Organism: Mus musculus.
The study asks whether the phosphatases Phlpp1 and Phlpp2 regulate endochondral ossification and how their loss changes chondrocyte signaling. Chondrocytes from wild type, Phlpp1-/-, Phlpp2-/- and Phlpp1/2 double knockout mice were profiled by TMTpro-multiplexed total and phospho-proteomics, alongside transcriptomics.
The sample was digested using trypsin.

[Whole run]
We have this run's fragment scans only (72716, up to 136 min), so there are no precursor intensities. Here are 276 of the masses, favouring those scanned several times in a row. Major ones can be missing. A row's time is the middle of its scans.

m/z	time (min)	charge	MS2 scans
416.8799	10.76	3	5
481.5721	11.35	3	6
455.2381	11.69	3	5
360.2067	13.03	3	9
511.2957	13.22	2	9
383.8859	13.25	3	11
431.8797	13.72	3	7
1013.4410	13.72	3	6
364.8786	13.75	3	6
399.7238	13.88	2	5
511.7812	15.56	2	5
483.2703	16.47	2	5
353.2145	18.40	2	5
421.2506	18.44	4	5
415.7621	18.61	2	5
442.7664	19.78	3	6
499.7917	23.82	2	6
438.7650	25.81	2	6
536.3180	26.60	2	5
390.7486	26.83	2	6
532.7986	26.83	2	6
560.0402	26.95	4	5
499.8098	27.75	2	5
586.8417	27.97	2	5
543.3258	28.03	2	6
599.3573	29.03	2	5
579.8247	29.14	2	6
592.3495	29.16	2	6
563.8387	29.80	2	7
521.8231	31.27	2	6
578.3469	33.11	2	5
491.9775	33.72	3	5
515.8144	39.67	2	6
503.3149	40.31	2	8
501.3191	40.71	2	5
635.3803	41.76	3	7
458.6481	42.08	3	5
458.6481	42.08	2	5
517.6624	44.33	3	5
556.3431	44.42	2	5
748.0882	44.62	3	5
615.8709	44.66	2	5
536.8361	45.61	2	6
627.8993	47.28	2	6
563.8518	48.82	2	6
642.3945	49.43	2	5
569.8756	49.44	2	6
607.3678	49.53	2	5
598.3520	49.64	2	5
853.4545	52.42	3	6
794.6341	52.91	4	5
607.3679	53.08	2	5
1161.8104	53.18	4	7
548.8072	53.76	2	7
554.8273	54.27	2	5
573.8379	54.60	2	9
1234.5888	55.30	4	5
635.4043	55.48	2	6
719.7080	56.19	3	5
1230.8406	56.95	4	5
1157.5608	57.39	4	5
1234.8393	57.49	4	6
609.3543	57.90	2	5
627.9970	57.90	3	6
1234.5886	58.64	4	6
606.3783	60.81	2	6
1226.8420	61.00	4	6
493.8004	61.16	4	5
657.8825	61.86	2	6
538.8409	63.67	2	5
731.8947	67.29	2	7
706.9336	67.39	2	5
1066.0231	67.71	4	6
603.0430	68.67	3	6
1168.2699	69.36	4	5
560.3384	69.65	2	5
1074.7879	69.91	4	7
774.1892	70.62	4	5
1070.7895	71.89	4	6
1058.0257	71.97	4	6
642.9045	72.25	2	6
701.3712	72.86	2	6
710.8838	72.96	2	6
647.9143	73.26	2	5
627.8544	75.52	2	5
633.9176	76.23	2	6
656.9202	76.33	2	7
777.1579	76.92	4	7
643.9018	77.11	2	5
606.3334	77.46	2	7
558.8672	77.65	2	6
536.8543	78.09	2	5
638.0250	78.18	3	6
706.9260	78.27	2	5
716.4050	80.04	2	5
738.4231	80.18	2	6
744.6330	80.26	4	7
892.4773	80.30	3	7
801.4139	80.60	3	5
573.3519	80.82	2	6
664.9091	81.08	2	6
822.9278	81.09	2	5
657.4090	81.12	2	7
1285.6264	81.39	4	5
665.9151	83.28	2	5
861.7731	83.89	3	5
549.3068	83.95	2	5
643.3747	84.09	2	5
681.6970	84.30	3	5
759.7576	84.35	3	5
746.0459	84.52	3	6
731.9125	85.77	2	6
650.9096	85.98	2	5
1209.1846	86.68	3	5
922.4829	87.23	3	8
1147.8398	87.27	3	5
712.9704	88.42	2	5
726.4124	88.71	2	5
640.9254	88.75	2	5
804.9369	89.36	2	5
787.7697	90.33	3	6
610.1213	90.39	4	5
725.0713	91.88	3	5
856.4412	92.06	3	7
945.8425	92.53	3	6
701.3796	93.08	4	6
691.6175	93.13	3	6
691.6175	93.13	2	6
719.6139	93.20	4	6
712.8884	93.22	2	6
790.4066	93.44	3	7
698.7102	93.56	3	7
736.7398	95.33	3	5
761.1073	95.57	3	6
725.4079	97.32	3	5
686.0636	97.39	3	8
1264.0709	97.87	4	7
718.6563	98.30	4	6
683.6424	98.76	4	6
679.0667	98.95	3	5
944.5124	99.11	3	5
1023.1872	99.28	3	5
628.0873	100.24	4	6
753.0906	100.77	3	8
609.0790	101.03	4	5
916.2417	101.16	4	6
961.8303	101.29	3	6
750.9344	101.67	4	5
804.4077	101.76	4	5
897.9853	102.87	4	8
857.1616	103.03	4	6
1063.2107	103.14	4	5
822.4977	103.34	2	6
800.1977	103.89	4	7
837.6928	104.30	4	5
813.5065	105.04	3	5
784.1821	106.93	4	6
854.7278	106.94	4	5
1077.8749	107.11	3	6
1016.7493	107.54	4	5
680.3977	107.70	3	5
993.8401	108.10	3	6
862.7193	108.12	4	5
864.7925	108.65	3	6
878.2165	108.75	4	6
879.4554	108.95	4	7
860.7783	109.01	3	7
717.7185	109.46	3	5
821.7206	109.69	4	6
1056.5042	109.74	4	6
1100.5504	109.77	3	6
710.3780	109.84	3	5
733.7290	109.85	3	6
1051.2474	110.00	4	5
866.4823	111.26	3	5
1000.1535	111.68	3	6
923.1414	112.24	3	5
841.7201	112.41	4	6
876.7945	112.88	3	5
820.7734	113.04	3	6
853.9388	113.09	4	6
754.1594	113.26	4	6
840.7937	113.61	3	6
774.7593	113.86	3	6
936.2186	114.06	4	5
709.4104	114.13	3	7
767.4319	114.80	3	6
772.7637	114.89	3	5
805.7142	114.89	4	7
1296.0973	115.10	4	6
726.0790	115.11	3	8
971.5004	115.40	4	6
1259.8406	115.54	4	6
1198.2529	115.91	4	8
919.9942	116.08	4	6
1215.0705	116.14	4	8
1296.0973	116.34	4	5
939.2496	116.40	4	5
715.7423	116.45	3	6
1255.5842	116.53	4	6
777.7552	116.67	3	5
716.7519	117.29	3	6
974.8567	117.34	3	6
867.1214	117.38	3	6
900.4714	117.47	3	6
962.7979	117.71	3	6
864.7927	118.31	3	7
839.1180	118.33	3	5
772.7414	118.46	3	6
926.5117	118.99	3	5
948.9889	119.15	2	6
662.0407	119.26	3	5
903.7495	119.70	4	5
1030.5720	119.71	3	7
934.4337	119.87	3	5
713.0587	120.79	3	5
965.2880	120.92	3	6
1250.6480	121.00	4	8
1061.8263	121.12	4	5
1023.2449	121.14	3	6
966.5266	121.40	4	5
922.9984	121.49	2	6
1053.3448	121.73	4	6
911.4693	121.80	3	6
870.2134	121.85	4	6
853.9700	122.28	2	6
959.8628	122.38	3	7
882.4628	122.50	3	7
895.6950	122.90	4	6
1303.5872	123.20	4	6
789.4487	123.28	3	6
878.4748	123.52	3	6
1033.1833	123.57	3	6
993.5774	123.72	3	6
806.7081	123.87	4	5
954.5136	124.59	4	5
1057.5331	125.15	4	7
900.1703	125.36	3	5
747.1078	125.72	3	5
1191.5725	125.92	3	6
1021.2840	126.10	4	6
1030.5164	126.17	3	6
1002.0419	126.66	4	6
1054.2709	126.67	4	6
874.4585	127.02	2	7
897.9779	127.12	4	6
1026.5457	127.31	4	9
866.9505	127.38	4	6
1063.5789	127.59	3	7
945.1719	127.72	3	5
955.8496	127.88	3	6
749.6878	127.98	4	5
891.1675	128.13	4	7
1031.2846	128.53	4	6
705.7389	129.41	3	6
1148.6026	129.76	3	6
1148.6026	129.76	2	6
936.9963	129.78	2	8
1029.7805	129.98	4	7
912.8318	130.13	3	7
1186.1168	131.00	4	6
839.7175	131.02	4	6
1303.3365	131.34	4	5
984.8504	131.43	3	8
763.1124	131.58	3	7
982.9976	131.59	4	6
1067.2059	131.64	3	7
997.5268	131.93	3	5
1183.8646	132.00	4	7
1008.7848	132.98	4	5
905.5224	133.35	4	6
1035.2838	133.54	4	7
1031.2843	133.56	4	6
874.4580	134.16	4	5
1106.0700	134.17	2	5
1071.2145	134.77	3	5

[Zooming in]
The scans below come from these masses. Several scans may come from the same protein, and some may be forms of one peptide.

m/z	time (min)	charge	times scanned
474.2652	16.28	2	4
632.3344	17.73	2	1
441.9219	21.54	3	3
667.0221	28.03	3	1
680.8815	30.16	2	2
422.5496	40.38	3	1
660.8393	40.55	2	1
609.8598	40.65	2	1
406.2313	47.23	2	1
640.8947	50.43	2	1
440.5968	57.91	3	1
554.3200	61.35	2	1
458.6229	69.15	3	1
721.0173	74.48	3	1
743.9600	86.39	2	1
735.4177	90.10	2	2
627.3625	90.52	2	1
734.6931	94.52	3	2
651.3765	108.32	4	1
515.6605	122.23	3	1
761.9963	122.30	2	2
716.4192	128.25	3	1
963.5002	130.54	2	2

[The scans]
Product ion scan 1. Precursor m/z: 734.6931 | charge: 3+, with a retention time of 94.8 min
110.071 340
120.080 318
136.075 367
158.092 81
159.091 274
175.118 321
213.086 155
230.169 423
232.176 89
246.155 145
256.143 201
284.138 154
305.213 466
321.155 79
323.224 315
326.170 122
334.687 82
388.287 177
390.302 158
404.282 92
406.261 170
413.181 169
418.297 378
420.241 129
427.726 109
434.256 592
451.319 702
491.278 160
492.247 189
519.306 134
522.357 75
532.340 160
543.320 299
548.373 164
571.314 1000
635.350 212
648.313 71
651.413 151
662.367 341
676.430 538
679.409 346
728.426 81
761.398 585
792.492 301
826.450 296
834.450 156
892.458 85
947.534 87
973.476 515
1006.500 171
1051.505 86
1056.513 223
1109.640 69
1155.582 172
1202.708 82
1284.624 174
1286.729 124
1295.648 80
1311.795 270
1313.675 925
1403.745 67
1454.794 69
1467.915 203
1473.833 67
Leading candidate: (+304.21)-EHPWEVM(+15.99)PDLYFYR
Posterior probability: 99%
Protein: Small ribosomal subunit protein uS2 (Rpsa, P14206)
Assignments: imm(H) 110.071 | imm(F) 120.080 | imm(Y) 136.075 | y1-NH3 158.092 | imm(W) 159.091 | y1 175.118 | cleaved tag 305.213 | y2-NH3 321.155 | int PDL 326.170 | b3^2 334.687 | a1 406.261 | int PWE 413.181 | b4^2 427.726 | b1 434.256 | b5^2 492.247 | a2 543.320 | b2 571.314 | y4 648.313 | y5 761.398 | y7 973.476 | y8-CH4SO 1056.513 | y9-CH4SO 1155.582 | y10-CH4SO 1284.624

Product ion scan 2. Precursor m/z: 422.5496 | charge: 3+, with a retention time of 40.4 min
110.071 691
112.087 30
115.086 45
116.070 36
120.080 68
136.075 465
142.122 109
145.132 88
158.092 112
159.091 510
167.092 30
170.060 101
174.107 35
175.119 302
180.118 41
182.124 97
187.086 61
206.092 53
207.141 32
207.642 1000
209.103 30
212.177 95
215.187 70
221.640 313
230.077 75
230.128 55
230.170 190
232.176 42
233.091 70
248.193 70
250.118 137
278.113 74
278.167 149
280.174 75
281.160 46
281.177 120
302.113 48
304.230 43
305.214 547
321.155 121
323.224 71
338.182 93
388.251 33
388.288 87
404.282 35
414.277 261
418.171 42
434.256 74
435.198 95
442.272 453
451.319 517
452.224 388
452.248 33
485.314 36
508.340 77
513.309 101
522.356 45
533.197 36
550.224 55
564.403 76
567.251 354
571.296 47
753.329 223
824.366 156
Leading candidate: (+304.21)-HAWDNYR
Posterior probability: 99%
Protein: Mannosyl-oligosaccharide 1,2-alpha-mannosidase IB (Man1a2, P39098)
Assignments: imm(H) 110.071 | imm(R-NH3) 112.087 | imm(Y) 136.075 | y1-NH3 158.092 | imm(W) 159.091 | y1 175.119 | b1^2 221.640 | int DN 230.077 | int NY-CO 250.118 | int NY 278.113 | int WD 302.113 | cleaved tag 305.214 | y2-NH3 321.155 | y2 338.182 | a1 414.277 | y3-NH3 435.198 | b1 442.272 | y3 452.224 | a2 485.314 | b2 513.309 | y4-NH3 550.224 | y4 567.251 | y5 753.329 | y6 824.366

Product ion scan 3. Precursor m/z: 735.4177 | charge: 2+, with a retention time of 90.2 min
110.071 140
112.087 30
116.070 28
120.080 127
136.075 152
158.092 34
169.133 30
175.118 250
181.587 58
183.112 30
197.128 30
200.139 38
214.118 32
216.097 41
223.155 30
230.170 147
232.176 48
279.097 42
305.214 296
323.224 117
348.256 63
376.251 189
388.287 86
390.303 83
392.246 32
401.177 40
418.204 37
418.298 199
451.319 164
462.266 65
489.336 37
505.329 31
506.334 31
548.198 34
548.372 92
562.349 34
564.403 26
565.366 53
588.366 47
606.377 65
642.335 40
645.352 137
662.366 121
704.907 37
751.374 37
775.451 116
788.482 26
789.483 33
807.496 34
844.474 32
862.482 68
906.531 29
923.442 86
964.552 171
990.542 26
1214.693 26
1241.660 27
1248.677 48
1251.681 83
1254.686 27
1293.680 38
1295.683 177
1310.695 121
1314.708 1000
Leading candidate: (+304.21)-SLTLSFVNER
Posterior probability: 90%
Protein: Leucine zipper protein 1 (Luzp1, Q8R4U7)
Assignments: imm(R-NH3) 112.087 | imm(F) 120.080 | y1-NH3 158.092 | y1 175.118 | cleaved tag 305.214 | b1 392.246 | y3-NH3 401.177 | y3 418.204 | b2 505.329 | b3-H2O 588.366 | b3 606.377 | y6 751.374 | b5-H2O 788.482

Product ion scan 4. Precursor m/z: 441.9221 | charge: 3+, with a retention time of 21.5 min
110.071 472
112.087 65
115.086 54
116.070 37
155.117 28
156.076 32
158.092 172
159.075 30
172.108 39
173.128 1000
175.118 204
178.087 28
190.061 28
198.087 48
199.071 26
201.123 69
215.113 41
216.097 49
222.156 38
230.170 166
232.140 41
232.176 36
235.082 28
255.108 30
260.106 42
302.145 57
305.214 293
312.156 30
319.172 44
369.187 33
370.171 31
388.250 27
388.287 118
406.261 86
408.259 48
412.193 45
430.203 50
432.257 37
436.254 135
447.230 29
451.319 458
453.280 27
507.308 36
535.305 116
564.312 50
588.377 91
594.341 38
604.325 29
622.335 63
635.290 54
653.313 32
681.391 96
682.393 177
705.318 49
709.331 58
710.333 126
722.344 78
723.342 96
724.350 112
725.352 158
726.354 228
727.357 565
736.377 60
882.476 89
Leading candidate: unidentified

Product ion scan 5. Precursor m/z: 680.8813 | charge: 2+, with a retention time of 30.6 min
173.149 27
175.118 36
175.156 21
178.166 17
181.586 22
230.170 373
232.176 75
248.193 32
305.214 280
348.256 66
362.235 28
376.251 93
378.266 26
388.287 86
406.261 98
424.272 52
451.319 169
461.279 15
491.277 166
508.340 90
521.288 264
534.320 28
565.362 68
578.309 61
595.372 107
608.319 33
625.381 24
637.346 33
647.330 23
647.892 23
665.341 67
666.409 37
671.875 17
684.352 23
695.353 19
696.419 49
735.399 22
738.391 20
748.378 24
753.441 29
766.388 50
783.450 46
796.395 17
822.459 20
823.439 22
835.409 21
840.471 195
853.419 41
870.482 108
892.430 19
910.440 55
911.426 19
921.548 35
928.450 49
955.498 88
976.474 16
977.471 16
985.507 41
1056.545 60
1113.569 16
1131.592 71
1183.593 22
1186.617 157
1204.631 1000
Leading candidate: (+304.21)-ADSSTSGK(+304.21)
Posterior probability: 99%
Protein: B-TFIID TATA-box binding protein associated factor 1 (Btaf1, E9QAE3)
Assignments: cleaved tag 305.214 | a1 348.256 | b1 376.251 | y1 451.319 | b2 491.277 | y2 508.340 | b3 578.309 | y3 595.372 | a4 637.346 | b4-H2O 647.330 | b4 665.341 | precursor-H2O^2 671.875 | y4 696.419 | a5 738.391 | b5-H2O 748.378 | b5 766.388 | y5 783.450 | b6-H2O 835.409 | b6 853.419 | y6 870.482 | b7-H2O 892.430 | b7 910.440 | y7 985.507

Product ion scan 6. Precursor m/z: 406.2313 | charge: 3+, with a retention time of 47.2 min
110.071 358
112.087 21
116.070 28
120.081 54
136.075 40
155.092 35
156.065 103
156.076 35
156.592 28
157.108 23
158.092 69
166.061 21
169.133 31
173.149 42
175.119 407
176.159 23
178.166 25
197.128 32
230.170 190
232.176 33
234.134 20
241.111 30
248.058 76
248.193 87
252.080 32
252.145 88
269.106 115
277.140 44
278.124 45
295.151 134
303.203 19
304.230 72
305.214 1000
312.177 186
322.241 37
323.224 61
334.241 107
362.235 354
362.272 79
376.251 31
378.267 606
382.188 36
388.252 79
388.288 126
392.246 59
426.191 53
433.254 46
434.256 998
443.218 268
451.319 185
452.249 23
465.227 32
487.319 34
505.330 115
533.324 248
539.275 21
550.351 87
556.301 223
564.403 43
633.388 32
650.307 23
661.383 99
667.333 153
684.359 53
Leading candidate: (+304.21)-EVQLMHR
Posterior probability: 99%
Protein: Lethal(2) giant larvae protein homolog 1 (Llgl1, Q80Y17)
Assignments: imm(H) 110.071 | imm(R-NH3) 112.087 | y2^2 156.592 | y1-H2O 157.108 | y1-NH3 158.092 | y1 175.119 | int MH-CO 241.111 | int MH 269.106 | y2-NH3 295.151 | cleaved tag 305.214 | y2 312.177 | int LMH 382.188 | y3-NH3 426.191 | b1 434.256 | y3 443.218 | a2 505.330 | b2 533.324 | y4-NH3 539.275 | y4 556.301 | a3 633.388 | b3 661.383 | y5-NH3 667.333 | y5 684.359

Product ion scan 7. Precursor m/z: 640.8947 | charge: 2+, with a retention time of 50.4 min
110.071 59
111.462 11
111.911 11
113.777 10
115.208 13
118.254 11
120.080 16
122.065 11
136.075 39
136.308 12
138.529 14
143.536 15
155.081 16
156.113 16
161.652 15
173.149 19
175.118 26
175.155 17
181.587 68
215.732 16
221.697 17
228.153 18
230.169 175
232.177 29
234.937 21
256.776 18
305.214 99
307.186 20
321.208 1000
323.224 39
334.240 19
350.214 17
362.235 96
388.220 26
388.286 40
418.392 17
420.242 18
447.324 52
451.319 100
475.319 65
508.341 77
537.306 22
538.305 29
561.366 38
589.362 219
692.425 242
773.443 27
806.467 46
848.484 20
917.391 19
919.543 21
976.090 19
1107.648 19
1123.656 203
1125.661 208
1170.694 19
Leading candidate: (+304.21)-GLNPSGK(+304.21)
Posterior probability: 95%
Protein: Sulfhydryl oxidase 2 (Qsox2, Q3TMX7)
Assignments: cleaved tag 305.214 | a1 334.240 | b1 362.235 | a2 447.324 | y1 451.319 | b2 475.319 | y2 508.341 | a3 561.366 | b3 589.362 | y4 692.425 | b5 773.443 | y5 806.467 | y6 919.543

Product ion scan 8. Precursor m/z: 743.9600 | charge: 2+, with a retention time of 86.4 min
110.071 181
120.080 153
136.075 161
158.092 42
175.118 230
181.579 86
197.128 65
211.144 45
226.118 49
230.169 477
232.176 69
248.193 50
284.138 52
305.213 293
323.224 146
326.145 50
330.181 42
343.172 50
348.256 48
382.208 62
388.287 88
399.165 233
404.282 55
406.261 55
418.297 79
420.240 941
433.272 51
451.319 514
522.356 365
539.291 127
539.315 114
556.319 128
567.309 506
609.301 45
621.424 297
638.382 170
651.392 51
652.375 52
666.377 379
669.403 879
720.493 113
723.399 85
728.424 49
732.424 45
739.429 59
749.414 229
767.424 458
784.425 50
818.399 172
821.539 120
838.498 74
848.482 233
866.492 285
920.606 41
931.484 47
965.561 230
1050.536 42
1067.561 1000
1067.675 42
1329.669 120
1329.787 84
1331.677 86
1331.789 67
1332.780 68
Leading candidate: (+304.21)-DFVTVVAK(+304.21)
Posterior probability: 99%
Protein: Sulfhydryl oxidase 2 (Qsox2, Q3TMX7)
Assignments: imm(F) 120.080 | cleaved tag 305.213 | b1 420.240 | y1 451.319 | y2 522.356 | a2 539.315 | b2 567.309 | y3 621.424 | a3 638.382 | b3 666.377 | y4 720.493 | a4 739.429 | b4-H2O 749.414 | b4 767.424 | y5 821.539 | a5 838.498 | b5-H2O 848.482 | b5 866.492 | y6 920.606 | b6 965.561 | y7 1067.675

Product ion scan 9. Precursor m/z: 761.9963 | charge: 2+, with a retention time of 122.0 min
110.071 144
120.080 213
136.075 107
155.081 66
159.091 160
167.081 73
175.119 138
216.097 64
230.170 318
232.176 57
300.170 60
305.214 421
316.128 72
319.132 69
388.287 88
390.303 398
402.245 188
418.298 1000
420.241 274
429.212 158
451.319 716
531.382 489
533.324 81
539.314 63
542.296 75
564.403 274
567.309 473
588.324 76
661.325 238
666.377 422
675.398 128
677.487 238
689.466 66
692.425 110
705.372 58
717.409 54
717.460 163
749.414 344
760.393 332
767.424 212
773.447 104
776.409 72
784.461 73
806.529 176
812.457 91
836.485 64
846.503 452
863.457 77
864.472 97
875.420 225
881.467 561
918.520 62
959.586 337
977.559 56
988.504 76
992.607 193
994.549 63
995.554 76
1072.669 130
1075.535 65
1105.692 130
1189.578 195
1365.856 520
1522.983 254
Leading candidate: (+304.21)-IIWELIK(+304.21)
Posterior probability: 90%
Competing matches: (+304.21)-LIWEILK(+304.21) 5%
Mass alone cannot separate the I and L versions.
Protein: Isocitrate dehydrogenase [NADP] cytoplasmic (Idh1, O88844) (or a close relative)
Assignments for the leading candidate: imm(W) 159.091 | cleaved tag 305.214 | a1 390.303 | b1 418.298 | int IWE 429.212 | y1 451.319 | b2 531.382 | int IWEL 542.296 | y2 564.403 | y3 677.487 | a3 689.466 | b3 717.460 | y4 806.529 | b4 846.503 | b5 959.586 | y5 992.607 | b6 1072.669 | y6 1105.692 | precursor 1522.983
Likely also present: (+304.21)-DFVTNLVNSLDVGSDNIR, charge 3, m/z 761.40; its peaks: y1 175.119 | y3 402.245 | b2 567.309 | y6 661.325 | b3 666.377 | y7 760.393 | b4 767.424 | y8 875.420 | b5 881.467 | y9 988.504 | b6 994.549 | y10 1075.535 | y11 1189.578

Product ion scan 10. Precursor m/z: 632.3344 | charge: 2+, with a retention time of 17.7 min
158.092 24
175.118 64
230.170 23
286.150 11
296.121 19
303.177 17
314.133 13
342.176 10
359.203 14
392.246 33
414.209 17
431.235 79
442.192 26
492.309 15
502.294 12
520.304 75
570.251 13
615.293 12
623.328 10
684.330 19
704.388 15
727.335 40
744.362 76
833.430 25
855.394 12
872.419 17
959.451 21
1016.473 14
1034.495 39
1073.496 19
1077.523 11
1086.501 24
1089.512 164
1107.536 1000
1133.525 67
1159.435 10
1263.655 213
Leading candidate: (+304.21)-SQPSEQGAR
Posterior probability: 99%
Protein: Leucine zipper protein 1 (Luzp1, Q8R4U7)
Assignments: y1-NH3 158.092 | y1 175.118 | y3-NH3 286.150 | int PSE-H2O 296.121 | y3 303.177 | int PSE 314.133 | b1 392.246 | y4-NH3 414.209 | y4 431.235 | int QPSE 442.192 | a2 492.309 | b2-H2O 502.294 | b2 520.304 | int PSEQGA 570.251 | precursor-H2O^2 623.328 | b4 704.388 | y7-NH3 727.335 | y7 744.362 | b5 833.430 | y8-NH3 855.394 | y8 872.419 | precursor 1263.655

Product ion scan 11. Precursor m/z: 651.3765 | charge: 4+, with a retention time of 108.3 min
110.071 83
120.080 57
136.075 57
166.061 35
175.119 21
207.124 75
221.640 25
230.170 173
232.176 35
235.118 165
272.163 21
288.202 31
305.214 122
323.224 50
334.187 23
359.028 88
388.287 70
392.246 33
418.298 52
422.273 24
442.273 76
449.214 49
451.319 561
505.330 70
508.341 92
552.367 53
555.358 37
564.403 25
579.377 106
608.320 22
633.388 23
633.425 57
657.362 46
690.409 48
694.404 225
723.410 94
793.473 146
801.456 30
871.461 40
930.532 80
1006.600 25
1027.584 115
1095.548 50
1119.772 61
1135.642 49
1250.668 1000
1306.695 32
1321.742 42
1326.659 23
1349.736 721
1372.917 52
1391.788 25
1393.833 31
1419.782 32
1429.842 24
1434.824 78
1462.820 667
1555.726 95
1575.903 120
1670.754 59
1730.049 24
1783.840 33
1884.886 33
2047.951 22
Leading candidate: (+304.21)-RFDLGLEDVLIPHVDAGK(+304.21)
Posterior probability: 99%
Protein: Mannosyl-oligosaccharide 1,2-alpha-mannosidase IB (Man1a2, P39098)
Assignments: imm(H) 110.071 | imm(F) 120.080 | int PH-CO 207.124 | int PH 235.118 | cleaved tag 305.214 | int PHV 334.187 | int PHVD 449.214 | y1 451.319 | y2 508.341 | y3 579.377 | y4 694.404 | b3 723.410 | y5 793.473 | y6 930.532 | b6 1006.600 | y7 1027.584 | b7 1135.642 | b8 1250.668 | a9 1321.742 | b9 1349.736 | a10 1434.824 | b10 1462.820 | b11 1575.903

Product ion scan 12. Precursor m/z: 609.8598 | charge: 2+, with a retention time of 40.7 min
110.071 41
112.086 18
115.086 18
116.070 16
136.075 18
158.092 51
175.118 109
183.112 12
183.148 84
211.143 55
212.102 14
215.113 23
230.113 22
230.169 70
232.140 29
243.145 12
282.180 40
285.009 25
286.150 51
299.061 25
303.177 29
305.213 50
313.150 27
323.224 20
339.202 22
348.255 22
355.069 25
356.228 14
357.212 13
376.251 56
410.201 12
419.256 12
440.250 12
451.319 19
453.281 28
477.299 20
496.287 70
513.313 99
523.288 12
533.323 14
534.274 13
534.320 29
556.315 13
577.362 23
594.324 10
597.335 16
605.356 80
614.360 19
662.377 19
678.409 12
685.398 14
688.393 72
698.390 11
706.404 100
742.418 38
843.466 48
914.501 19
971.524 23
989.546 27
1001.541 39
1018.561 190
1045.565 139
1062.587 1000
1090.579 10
Leading candidate: (+304.21)-ATGATPIAGR
Posterior probability: 99%
Protein: Small ribosomal subunit protein uS2 (Rpsa, P14206)
Assignments: imm(R-NH3) 112.086 | y1-NH3 158.092 | y1 175.118 | int TGA-H2O 212.102 | y2-NH3 215.113 | int TGA 230.113 | y2 232.140 | int PIA 282.180 | y3-NH3 286.150 | y3 303.177 | cleaved tag 305.213 | int PIAG 339.202 | a1 348.255 | b1 376.251 | b2 477.299 | y5-NH3 496.287 | y5 513.313 | b3 534.320 | a4 577.362 | y6-NH3 597.335 | b4 605.356 | y6 614.360 | a5 678.409 | y7 685.398 | b5-H2O 688.393 | b5 706.404 | y8 742.418 | y9 843.466

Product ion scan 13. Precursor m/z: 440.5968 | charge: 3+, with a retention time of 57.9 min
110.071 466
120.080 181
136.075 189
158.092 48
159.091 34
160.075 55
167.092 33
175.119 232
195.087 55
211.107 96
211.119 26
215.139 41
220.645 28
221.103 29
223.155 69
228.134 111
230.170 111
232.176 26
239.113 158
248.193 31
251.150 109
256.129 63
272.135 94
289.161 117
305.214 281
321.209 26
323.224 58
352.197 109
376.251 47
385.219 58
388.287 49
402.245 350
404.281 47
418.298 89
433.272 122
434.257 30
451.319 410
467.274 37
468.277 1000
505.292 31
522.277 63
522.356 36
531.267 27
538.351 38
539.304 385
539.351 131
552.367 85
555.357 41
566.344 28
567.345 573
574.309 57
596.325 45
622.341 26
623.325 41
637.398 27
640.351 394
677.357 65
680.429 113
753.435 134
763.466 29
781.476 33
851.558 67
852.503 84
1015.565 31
Leading candidate: (+304.21)-YVITHLNR
Posterior probability: 99%
Protein: Rho GTPase-activating protein 5 (Arhgap5, P97393)
Assignments: imm(H) 110.071 | imm(Y) 136.075 | y1-NH3 158.092 | y1 175.119 | int TH-CO 211.119 | int IT 215.139 | int TH-H2O 221.103 | int HL-CO 223.155 | int LN 228.134 | int TH 239.113 | int HL 251.150 | y2-NH3 272.135 | y2 289.161 | cleaved tag 305.214 | int ITH 352.197 | y3-NH3 385.219 | y3 402.245 | b1 468.277 | y4-NH3 522.277 | y4 539.304 | a2 539.351 | b2 567.345 | y5-H2O 622.341 | y5-NH3 623.325 | y5 640.351 | b3 680.429 | y6 753.435 | b4-H2O 763.466 | b4 781.476 | y7 852.503

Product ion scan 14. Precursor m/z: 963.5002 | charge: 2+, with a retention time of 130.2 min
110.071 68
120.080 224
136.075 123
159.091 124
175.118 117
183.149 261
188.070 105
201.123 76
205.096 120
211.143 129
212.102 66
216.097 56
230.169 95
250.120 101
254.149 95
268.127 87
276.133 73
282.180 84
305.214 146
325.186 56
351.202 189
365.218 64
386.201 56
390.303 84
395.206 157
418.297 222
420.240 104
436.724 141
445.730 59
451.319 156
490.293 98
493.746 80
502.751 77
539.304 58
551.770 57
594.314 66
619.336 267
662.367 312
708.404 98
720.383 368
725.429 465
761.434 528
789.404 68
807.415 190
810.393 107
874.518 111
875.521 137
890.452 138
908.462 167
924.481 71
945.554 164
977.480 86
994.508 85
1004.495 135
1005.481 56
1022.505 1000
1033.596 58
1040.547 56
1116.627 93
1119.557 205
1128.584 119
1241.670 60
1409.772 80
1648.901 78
Leading candidate: (+304.21)-GQETSTNPIASIFAW
Posterior probability: 99%
Protein: Isocitrate dehydrogenase [NADP] cytoplasmic (Idh1, O88844)
Assignments: imm(F) 120.080 | imm(W) 159.091 | y1 205.096 | y2 276.133 | int PIA 282.180 | cleaved tag 305.214 | int NPI 325.186 | b2 490.293 | b3 619.336 | b4 720.383 | b5-H2O 789.404 | b5 807.415 | b6-H2O 890.452 | b6 908.462 | a7 994.508 | b7-H2O 1004.495 | b7-NH3 1005.481 | b7 1022.505 | b8 1119.557

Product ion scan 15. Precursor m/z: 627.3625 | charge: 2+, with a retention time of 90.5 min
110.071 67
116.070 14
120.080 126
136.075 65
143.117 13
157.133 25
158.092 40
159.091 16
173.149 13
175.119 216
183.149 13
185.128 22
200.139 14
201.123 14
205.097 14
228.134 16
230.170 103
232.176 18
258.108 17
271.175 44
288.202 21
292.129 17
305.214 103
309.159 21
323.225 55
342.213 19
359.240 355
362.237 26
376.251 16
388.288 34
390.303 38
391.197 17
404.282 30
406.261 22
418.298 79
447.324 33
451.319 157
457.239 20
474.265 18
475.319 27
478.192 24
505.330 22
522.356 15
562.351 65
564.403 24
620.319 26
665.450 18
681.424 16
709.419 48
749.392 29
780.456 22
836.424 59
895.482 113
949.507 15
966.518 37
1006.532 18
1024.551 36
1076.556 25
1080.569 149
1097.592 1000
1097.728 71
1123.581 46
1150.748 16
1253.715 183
Leading candidate: (+304.21)-LSGFADALR
Posterior probability: 99%
Protein: A-kinase anchoring protein 17A (Akap17a, A0AAA9WW07)
Assignments: imm(F) 120.080 | y1-NH3 158.092 | y1 175.119 | int ADA 258.108 | y2-NH3 271.175 | y2 288.202 | int SGF 292.129 | cleaved tag 305.214 | y3-NH3 342.213 | y3 359.240 | a1 390.303 | b1 418.298 | y4-NH3 457.239 | y4 474.265 | b2 505.330 | b3 562.351 | a4 681.424 | b4 709.419 | y7 749.392 | b5 780.456 | y8 836.424 | b6 895.482 | b7 966.518 | precursor 1253.715

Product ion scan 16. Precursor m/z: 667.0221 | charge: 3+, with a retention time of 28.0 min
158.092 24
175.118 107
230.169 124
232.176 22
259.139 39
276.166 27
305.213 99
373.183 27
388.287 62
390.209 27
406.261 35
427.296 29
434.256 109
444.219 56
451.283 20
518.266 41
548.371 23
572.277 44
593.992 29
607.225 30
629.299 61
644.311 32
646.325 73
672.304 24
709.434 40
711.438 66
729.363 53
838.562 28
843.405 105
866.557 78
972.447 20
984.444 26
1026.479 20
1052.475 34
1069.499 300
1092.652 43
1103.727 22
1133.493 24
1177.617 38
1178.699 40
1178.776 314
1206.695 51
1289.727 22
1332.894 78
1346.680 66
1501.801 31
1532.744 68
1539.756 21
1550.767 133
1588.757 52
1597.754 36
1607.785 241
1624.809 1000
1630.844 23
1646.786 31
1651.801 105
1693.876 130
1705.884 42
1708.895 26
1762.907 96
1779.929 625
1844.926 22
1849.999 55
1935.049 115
Leading candidate: (+304.21)-EK(+304.21)PENM(+15.99)QQNTR
Posterior probability: 99%
Protein: Cd155 (Pvr, Q91WP1)
Assignments: y1-NH3 158.092 | y1 175.118 | y2-NH3 259.139 | y2 276.166 | cleaved tag 305.213 | y3-NH3 373.183 | y3 390.209 | a1 406.261 | b1 434.256 | y4 518.266 | y5-NH3 629.299 | y5 646.325 | y6-CH4SO 729.363 | a2 838.562 | y7-CH4SO 843.405 | b2 866.557 | y8-CH4SO 972.447 | y9-CH4SO 1069.499 | b4 1092.652 | y9 1133.493 | a5 1178.699 | b5 1206.695 | b6-CH4SO 1289.727 | y10-CH4SO 1501.801 | b9-H2O 1705.884

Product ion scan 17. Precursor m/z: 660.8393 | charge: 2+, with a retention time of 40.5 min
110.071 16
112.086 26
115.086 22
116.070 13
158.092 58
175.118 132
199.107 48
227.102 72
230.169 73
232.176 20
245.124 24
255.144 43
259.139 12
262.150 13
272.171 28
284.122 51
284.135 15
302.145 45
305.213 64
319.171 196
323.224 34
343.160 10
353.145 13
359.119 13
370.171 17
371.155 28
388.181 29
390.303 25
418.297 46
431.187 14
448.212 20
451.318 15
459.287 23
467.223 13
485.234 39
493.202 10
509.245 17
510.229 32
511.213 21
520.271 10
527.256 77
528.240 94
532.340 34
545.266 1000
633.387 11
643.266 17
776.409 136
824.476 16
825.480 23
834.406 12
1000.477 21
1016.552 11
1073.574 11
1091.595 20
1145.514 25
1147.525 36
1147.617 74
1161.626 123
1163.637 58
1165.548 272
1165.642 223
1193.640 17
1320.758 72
Leading candidate: (+304.21)-LNEDPEGSR
Posterior probability: 99%
Protein: ADP-ribose glycohydrolase OARD1 (Oard1, Q8R5F3)
Assignments: imm(R-NH3) 112.086 | y1-NH3 158.092 | y1 175.118 | int PE-CO 199.107 | int PE 227.102 | y2-NH3 245.124 | y2 262.150 | int PEG 284.122 | y3-NH3 302.145 | cleaved tag 305.213 | y3 319.171 | int NED 359.119 | int PEGS 371.155 | a1 390.303 | b1 418.297 | y4-NH3 431.187 | y4 448.212 | y5-H2O 527.256 | y5-NH3 528.240 | b2 532.340 | y5 545.266 | a3 633.387 | y6-NH3 643.266 | b4 776.409

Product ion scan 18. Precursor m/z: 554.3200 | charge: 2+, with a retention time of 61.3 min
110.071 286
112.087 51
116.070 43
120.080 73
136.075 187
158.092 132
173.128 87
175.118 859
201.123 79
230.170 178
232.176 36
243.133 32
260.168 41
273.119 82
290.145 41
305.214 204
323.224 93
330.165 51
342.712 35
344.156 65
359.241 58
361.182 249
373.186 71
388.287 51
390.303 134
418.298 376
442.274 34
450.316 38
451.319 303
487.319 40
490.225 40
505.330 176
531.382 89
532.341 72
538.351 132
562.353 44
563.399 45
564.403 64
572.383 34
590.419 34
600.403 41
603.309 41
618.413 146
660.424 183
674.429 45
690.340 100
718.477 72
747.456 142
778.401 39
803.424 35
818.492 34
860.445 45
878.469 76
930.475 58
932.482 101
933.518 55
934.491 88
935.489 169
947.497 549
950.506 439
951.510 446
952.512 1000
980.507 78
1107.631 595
Leading candidate: (+304.21)-LSLEADR
Posterior probability: 99%
Protein: FAS-associated factor 1 (Faf1, P54731)
Assignments: imm(R-NH3) 112.087 | y1-NH3 158.092 | y1 175.118 | y2-NH3 273.119 | y2 290.145 | cleaved tag 305.214 | int SLE 330.165 | y3-NH3 344.156 | y3 361.182 | a1 390.303 | b1 418.298 | b2-H2O 487.319 | y4 490.225 | b2 505.330 | a3 590.419 | b3-H2O 600.403 | y5 603.309 | b3 618.413 | y6 690.340 | b4 747.456 | b5 818.492 | b6 933.518 | precursor 1107.631

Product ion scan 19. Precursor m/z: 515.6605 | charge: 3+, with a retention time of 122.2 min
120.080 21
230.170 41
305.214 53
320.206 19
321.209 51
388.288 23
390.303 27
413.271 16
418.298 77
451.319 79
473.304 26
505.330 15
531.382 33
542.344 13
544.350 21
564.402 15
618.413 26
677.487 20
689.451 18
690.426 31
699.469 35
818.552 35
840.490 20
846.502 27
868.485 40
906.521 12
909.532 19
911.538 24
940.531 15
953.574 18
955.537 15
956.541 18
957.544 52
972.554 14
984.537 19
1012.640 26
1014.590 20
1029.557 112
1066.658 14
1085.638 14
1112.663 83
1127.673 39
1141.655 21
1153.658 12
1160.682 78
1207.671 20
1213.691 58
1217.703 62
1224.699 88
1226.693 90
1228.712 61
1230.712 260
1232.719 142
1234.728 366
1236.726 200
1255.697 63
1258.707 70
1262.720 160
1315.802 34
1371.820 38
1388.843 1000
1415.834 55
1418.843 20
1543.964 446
Leading candidate: (+304.21)-IIWELIK(+304.21) + a sodium ion in place of a proton (+21.982 Da) (site open)
Posterior probability: 40%
Protein: Isocitrate dehydrogenase [NADP] cytoplasmic (Idh1, O88844) (or a close relative), if the peptide is right
Assignments: cleaved tag 305.214 | a1 390.303 | b1 418.298 | y1 451.319 | b2 531.382 | y2 564.402 | y3 677.487 | a4 840.490 | b4 868.485 | y5 1014.590 | y6 1127.673

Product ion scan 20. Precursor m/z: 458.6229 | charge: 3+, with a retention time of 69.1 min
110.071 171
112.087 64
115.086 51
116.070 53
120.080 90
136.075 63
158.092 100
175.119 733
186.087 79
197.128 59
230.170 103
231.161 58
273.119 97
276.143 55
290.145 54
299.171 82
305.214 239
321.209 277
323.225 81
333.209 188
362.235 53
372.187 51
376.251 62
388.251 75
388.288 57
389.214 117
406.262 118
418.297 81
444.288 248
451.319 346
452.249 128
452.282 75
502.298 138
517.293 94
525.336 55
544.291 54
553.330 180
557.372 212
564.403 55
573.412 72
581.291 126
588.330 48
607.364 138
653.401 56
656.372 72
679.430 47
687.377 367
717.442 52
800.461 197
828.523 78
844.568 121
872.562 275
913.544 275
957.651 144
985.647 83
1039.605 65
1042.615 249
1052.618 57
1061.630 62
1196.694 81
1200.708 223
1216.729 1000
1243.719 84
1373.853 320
Leading candidate: (+304.21)-RLLGQIVDR
Posterior probability: 99%
Protein: Far upstream element (FUSE) binding protein 3 (Fubp3, Q3TIX6)
Assignments: imm(R-NH3) 112.087 | y1-NH3 158.092 | y1 175.119 | b1^2 231.161 | y2-NH3 273.119 | y2 290.145 | int LGQ 299.171 | cleaved tag 305.214 | y3-NH3 372.187 | y3 389.214 | y4 502.298 | b2-NH3 557.372 | y6 687.377 | y7 800.461 | a5 844.568 | b5 872.562 | y8 913.544 | a6 957.651 | b6 985.647 | precursor 1373.853

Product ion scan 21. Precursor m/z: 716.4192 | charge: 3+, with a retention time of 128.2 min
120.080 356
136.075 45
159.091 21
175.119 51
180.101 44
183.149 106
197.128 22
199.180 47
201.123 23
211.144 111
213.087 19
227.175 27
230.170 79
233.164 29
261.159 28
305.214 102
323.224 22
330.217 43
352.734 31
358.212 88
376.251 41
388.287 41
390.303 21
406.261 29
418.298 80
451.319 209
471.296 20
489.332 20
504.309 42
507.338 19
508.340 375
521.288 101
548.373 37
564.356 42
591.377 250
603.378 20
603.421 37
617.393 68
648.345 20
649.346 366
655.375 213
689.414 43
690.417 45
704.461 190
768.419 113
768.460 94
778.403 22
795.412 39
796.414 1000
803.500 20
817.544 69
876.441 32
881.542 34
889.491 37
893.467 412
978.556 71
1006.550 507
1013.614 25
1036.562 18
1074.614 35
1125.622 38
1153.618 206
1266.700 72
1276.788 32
Leading candidate: (+304.21)-TDQFPLFLIIM(+15.99)GK(+304.21)
Posterior probability: 99%
Protein: FAS-associated factor 1 (Faf1, P54731)
Assignments: imm(F) 120.080 | int PL-CO 183.149 | int LI-CO 199.180 | int PL 211.144 | int LI 227.175 | int LF-CO 233.164 | int LF 261.159 | cleaved tag 305.214 | int FPL 358.212 | b1 406.261 | y1 451.319 | int PLFL 471.296 | y2 508.340 | b2 521.288 | y3-CH4SO 591.377 | b3 649.346 | y3 655.375 | y4-CH4SO 704.461 | a4 768.419 | y4 768.460 | b4-H2O 778.403 | b4 796.414 | y5-CH4SO 817.544 | b5-NH3 876.441 | y5 881.542 | b5 893.467 | a6 978.556 | b6 1006.550 | a7 1125.622 | b7 1153.618 | b8 1266.700

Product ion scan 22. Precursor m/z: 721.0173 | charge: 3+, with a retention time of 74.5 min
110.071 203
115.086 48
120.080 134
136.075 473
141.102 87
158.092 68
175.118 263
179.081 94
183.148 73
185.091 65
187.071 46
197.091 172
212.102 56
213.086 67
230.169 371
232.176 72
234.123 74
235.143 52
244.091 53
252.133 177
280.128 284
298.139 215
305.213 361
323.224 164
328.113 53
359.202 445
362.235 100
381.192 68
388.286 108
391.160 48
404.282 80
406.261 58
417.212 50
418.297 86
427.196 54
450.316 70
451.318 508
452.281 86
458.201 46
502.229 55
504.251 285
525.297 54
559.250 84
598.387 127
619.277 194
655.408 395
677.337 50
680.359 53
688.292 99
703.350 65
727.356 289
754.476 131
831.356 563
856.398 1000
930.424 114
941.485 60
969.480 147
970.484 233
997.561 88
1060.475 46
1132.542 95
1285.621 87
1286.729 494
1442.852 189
Leading candidate: (+304.21)-GYSDEIYVVPDDSQNR
Posterior probability: 99%
Protein: Rho GTPase-activating protein 5 (Arhgap5, P97393)
Assignments: imm(Y) 136.075 | y1-NH3 158.092 | y1 175.118 | cleaved tag 305.213 | int PDD 328.113 | b1 362.235 | y4 504.251 | b2 525.297 | y5 619.277 | b4 727.356 | y7 831.356 | b5 856.398 | y8 930.424 | a6 941.485 | b6 969.480 | b7 1132.542

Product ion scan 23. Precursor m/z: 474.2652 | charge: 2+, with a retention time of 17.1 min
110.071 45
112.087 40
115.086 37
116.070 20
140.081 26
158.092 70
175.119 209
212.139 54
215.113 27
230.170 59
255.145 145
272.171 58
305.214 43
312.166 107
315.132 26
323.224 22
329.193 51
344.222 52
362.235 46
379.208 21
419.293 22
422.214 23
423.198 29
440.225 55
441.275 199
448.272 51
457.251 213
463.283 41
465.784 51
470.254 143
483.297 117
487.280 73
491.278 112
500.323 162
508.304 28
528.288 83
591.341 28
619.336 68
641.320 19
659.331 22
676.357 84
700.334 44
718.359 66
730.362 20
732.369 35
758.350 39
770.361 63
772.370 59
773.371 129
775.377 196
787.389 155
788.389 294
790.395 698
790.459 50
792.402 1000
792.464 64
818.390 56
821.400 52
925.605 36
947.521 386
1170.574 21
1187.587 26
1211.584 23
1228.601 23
Leading candidate: unidentified

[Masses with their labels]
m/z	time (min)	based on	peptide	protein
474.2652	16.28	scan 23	not assigned	-
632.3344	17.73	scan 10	(+304.21)-SQPSEQGAR	Luzp1
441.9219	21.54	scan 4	not assigned	-
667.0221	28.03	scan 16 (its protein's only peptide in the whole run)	(+304.21)-EK(+304.21)PENM(+15.99)QQNTR	Pvr (rests on one peptide)
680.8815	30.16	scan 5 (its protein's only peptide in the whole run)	(+304.21)-ADSSTSGK(+304.21)	Btaf1 (rests on one peptide)
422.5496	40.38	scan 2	(+304.21)-HAWDNYR	Man1a2
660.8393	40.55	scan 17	(+304.21)-LNEDPEGSR	Oard1
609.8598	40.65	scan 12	(+304.21)-ATGATPIAGR	Rpsa
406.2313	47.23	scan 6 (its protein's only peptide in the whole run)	(+304.21)-EVQLMHR	Llgl1 (rests on one peptide)
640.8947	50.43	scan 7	(+304.21)-GLNPSGK(+304.21)	Qsox2
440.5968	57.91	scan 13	(+304.21)-YVITHLNR	Arhgap5
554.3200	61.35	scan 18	(+304.21)-LSLEADR	Faf1
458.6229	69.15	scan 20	(+304.21)-RLLGQIVDR	Fubp3
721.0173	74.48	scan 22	(+304.21)-GYSDEIYVVPDDSQNR	Arhgap5
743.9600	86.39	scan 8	(+304.21)-DFVTVVAK(+304.21)	Qsox2
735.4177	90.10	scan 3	(+304.21)-SLTLSFVNER	Luzp1
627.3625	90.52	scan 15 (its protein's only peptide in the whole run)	(+304.21)-LSGFADALR	Akap17a (rests on one peptide)
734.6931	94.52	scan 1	(+304.21)-EHPWEVM(+15.99)PDLYFYR	Rpsa
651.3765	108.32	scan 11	(+304.21)-RFDLGLEDVLIPHVDAGK(+304.21)	Man1a2
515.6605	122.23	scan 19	(+304.21)-IIWELIK(+304.21) with a sodium ion in place of a proton (+21.982 Da) (unlocalised) (only a guess)	Idh1 (or a close relative), if the peptide is right
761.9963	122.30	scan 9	(+304.21)-IIWELIK(+304.21)	Idh1 (or a close relative)
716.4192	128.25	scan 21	(+304.21)-TDQFPLFLIIM(+15.99)GK(+304.21)	Faf1
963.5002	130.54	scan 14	(+304.21)-GQETSTNPIASIFAW	Idh1

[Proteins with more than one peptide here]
- Scans 1 and 12: 2 peptides of Small ribosomal subunit protein uS2 (Rpsa, P14206). These scans cover residues 93-102 and 192-205 of its 295 residues.
- Scans 2 and 11: 2 peptides of Mannosyl-oligosaccharide 1,2-alpha-mannosidase IB (Man1a2, P39098). These scans cover residues 65-82 and 190-196 of its 641 residues.
- Scans 3 and 10: 2 peptides of Leucine zipper protein 1 (Luzp1, Q8R4U7). These scans cover residues 188-197 and 962-970 of its 1068 residues.
- Scans 7 and 8: 2 peptides of Sulfhydryl oxidase 2 (Qsox2, Q3TMX7). These scans cover residues 349-356 and 587-593 of its 692 residues.
- Scans 9 and 14: 2 peptides of Isocitrate dehydrogenase [NADP] cytoplasmic (Idh1, O88844). These scans cover residues 21-27 and 322-336 of its 414 residues. 1 of the peptides could also come from a close relative. Scan 19 may belong here too.
- Scans 13 and 22: 2 peptides of Rho GTPase-activating protein 5 (Arhgap5, P97393). These scans cover residues 1103-1118 and 1388-1395 of its 1503 residues.
- Scans 18 and 21: 2 peptides of FAS-associated factor 1 (Faf1, P54731). These scans cover residues 444-456 and 516-522 of its 649 residues.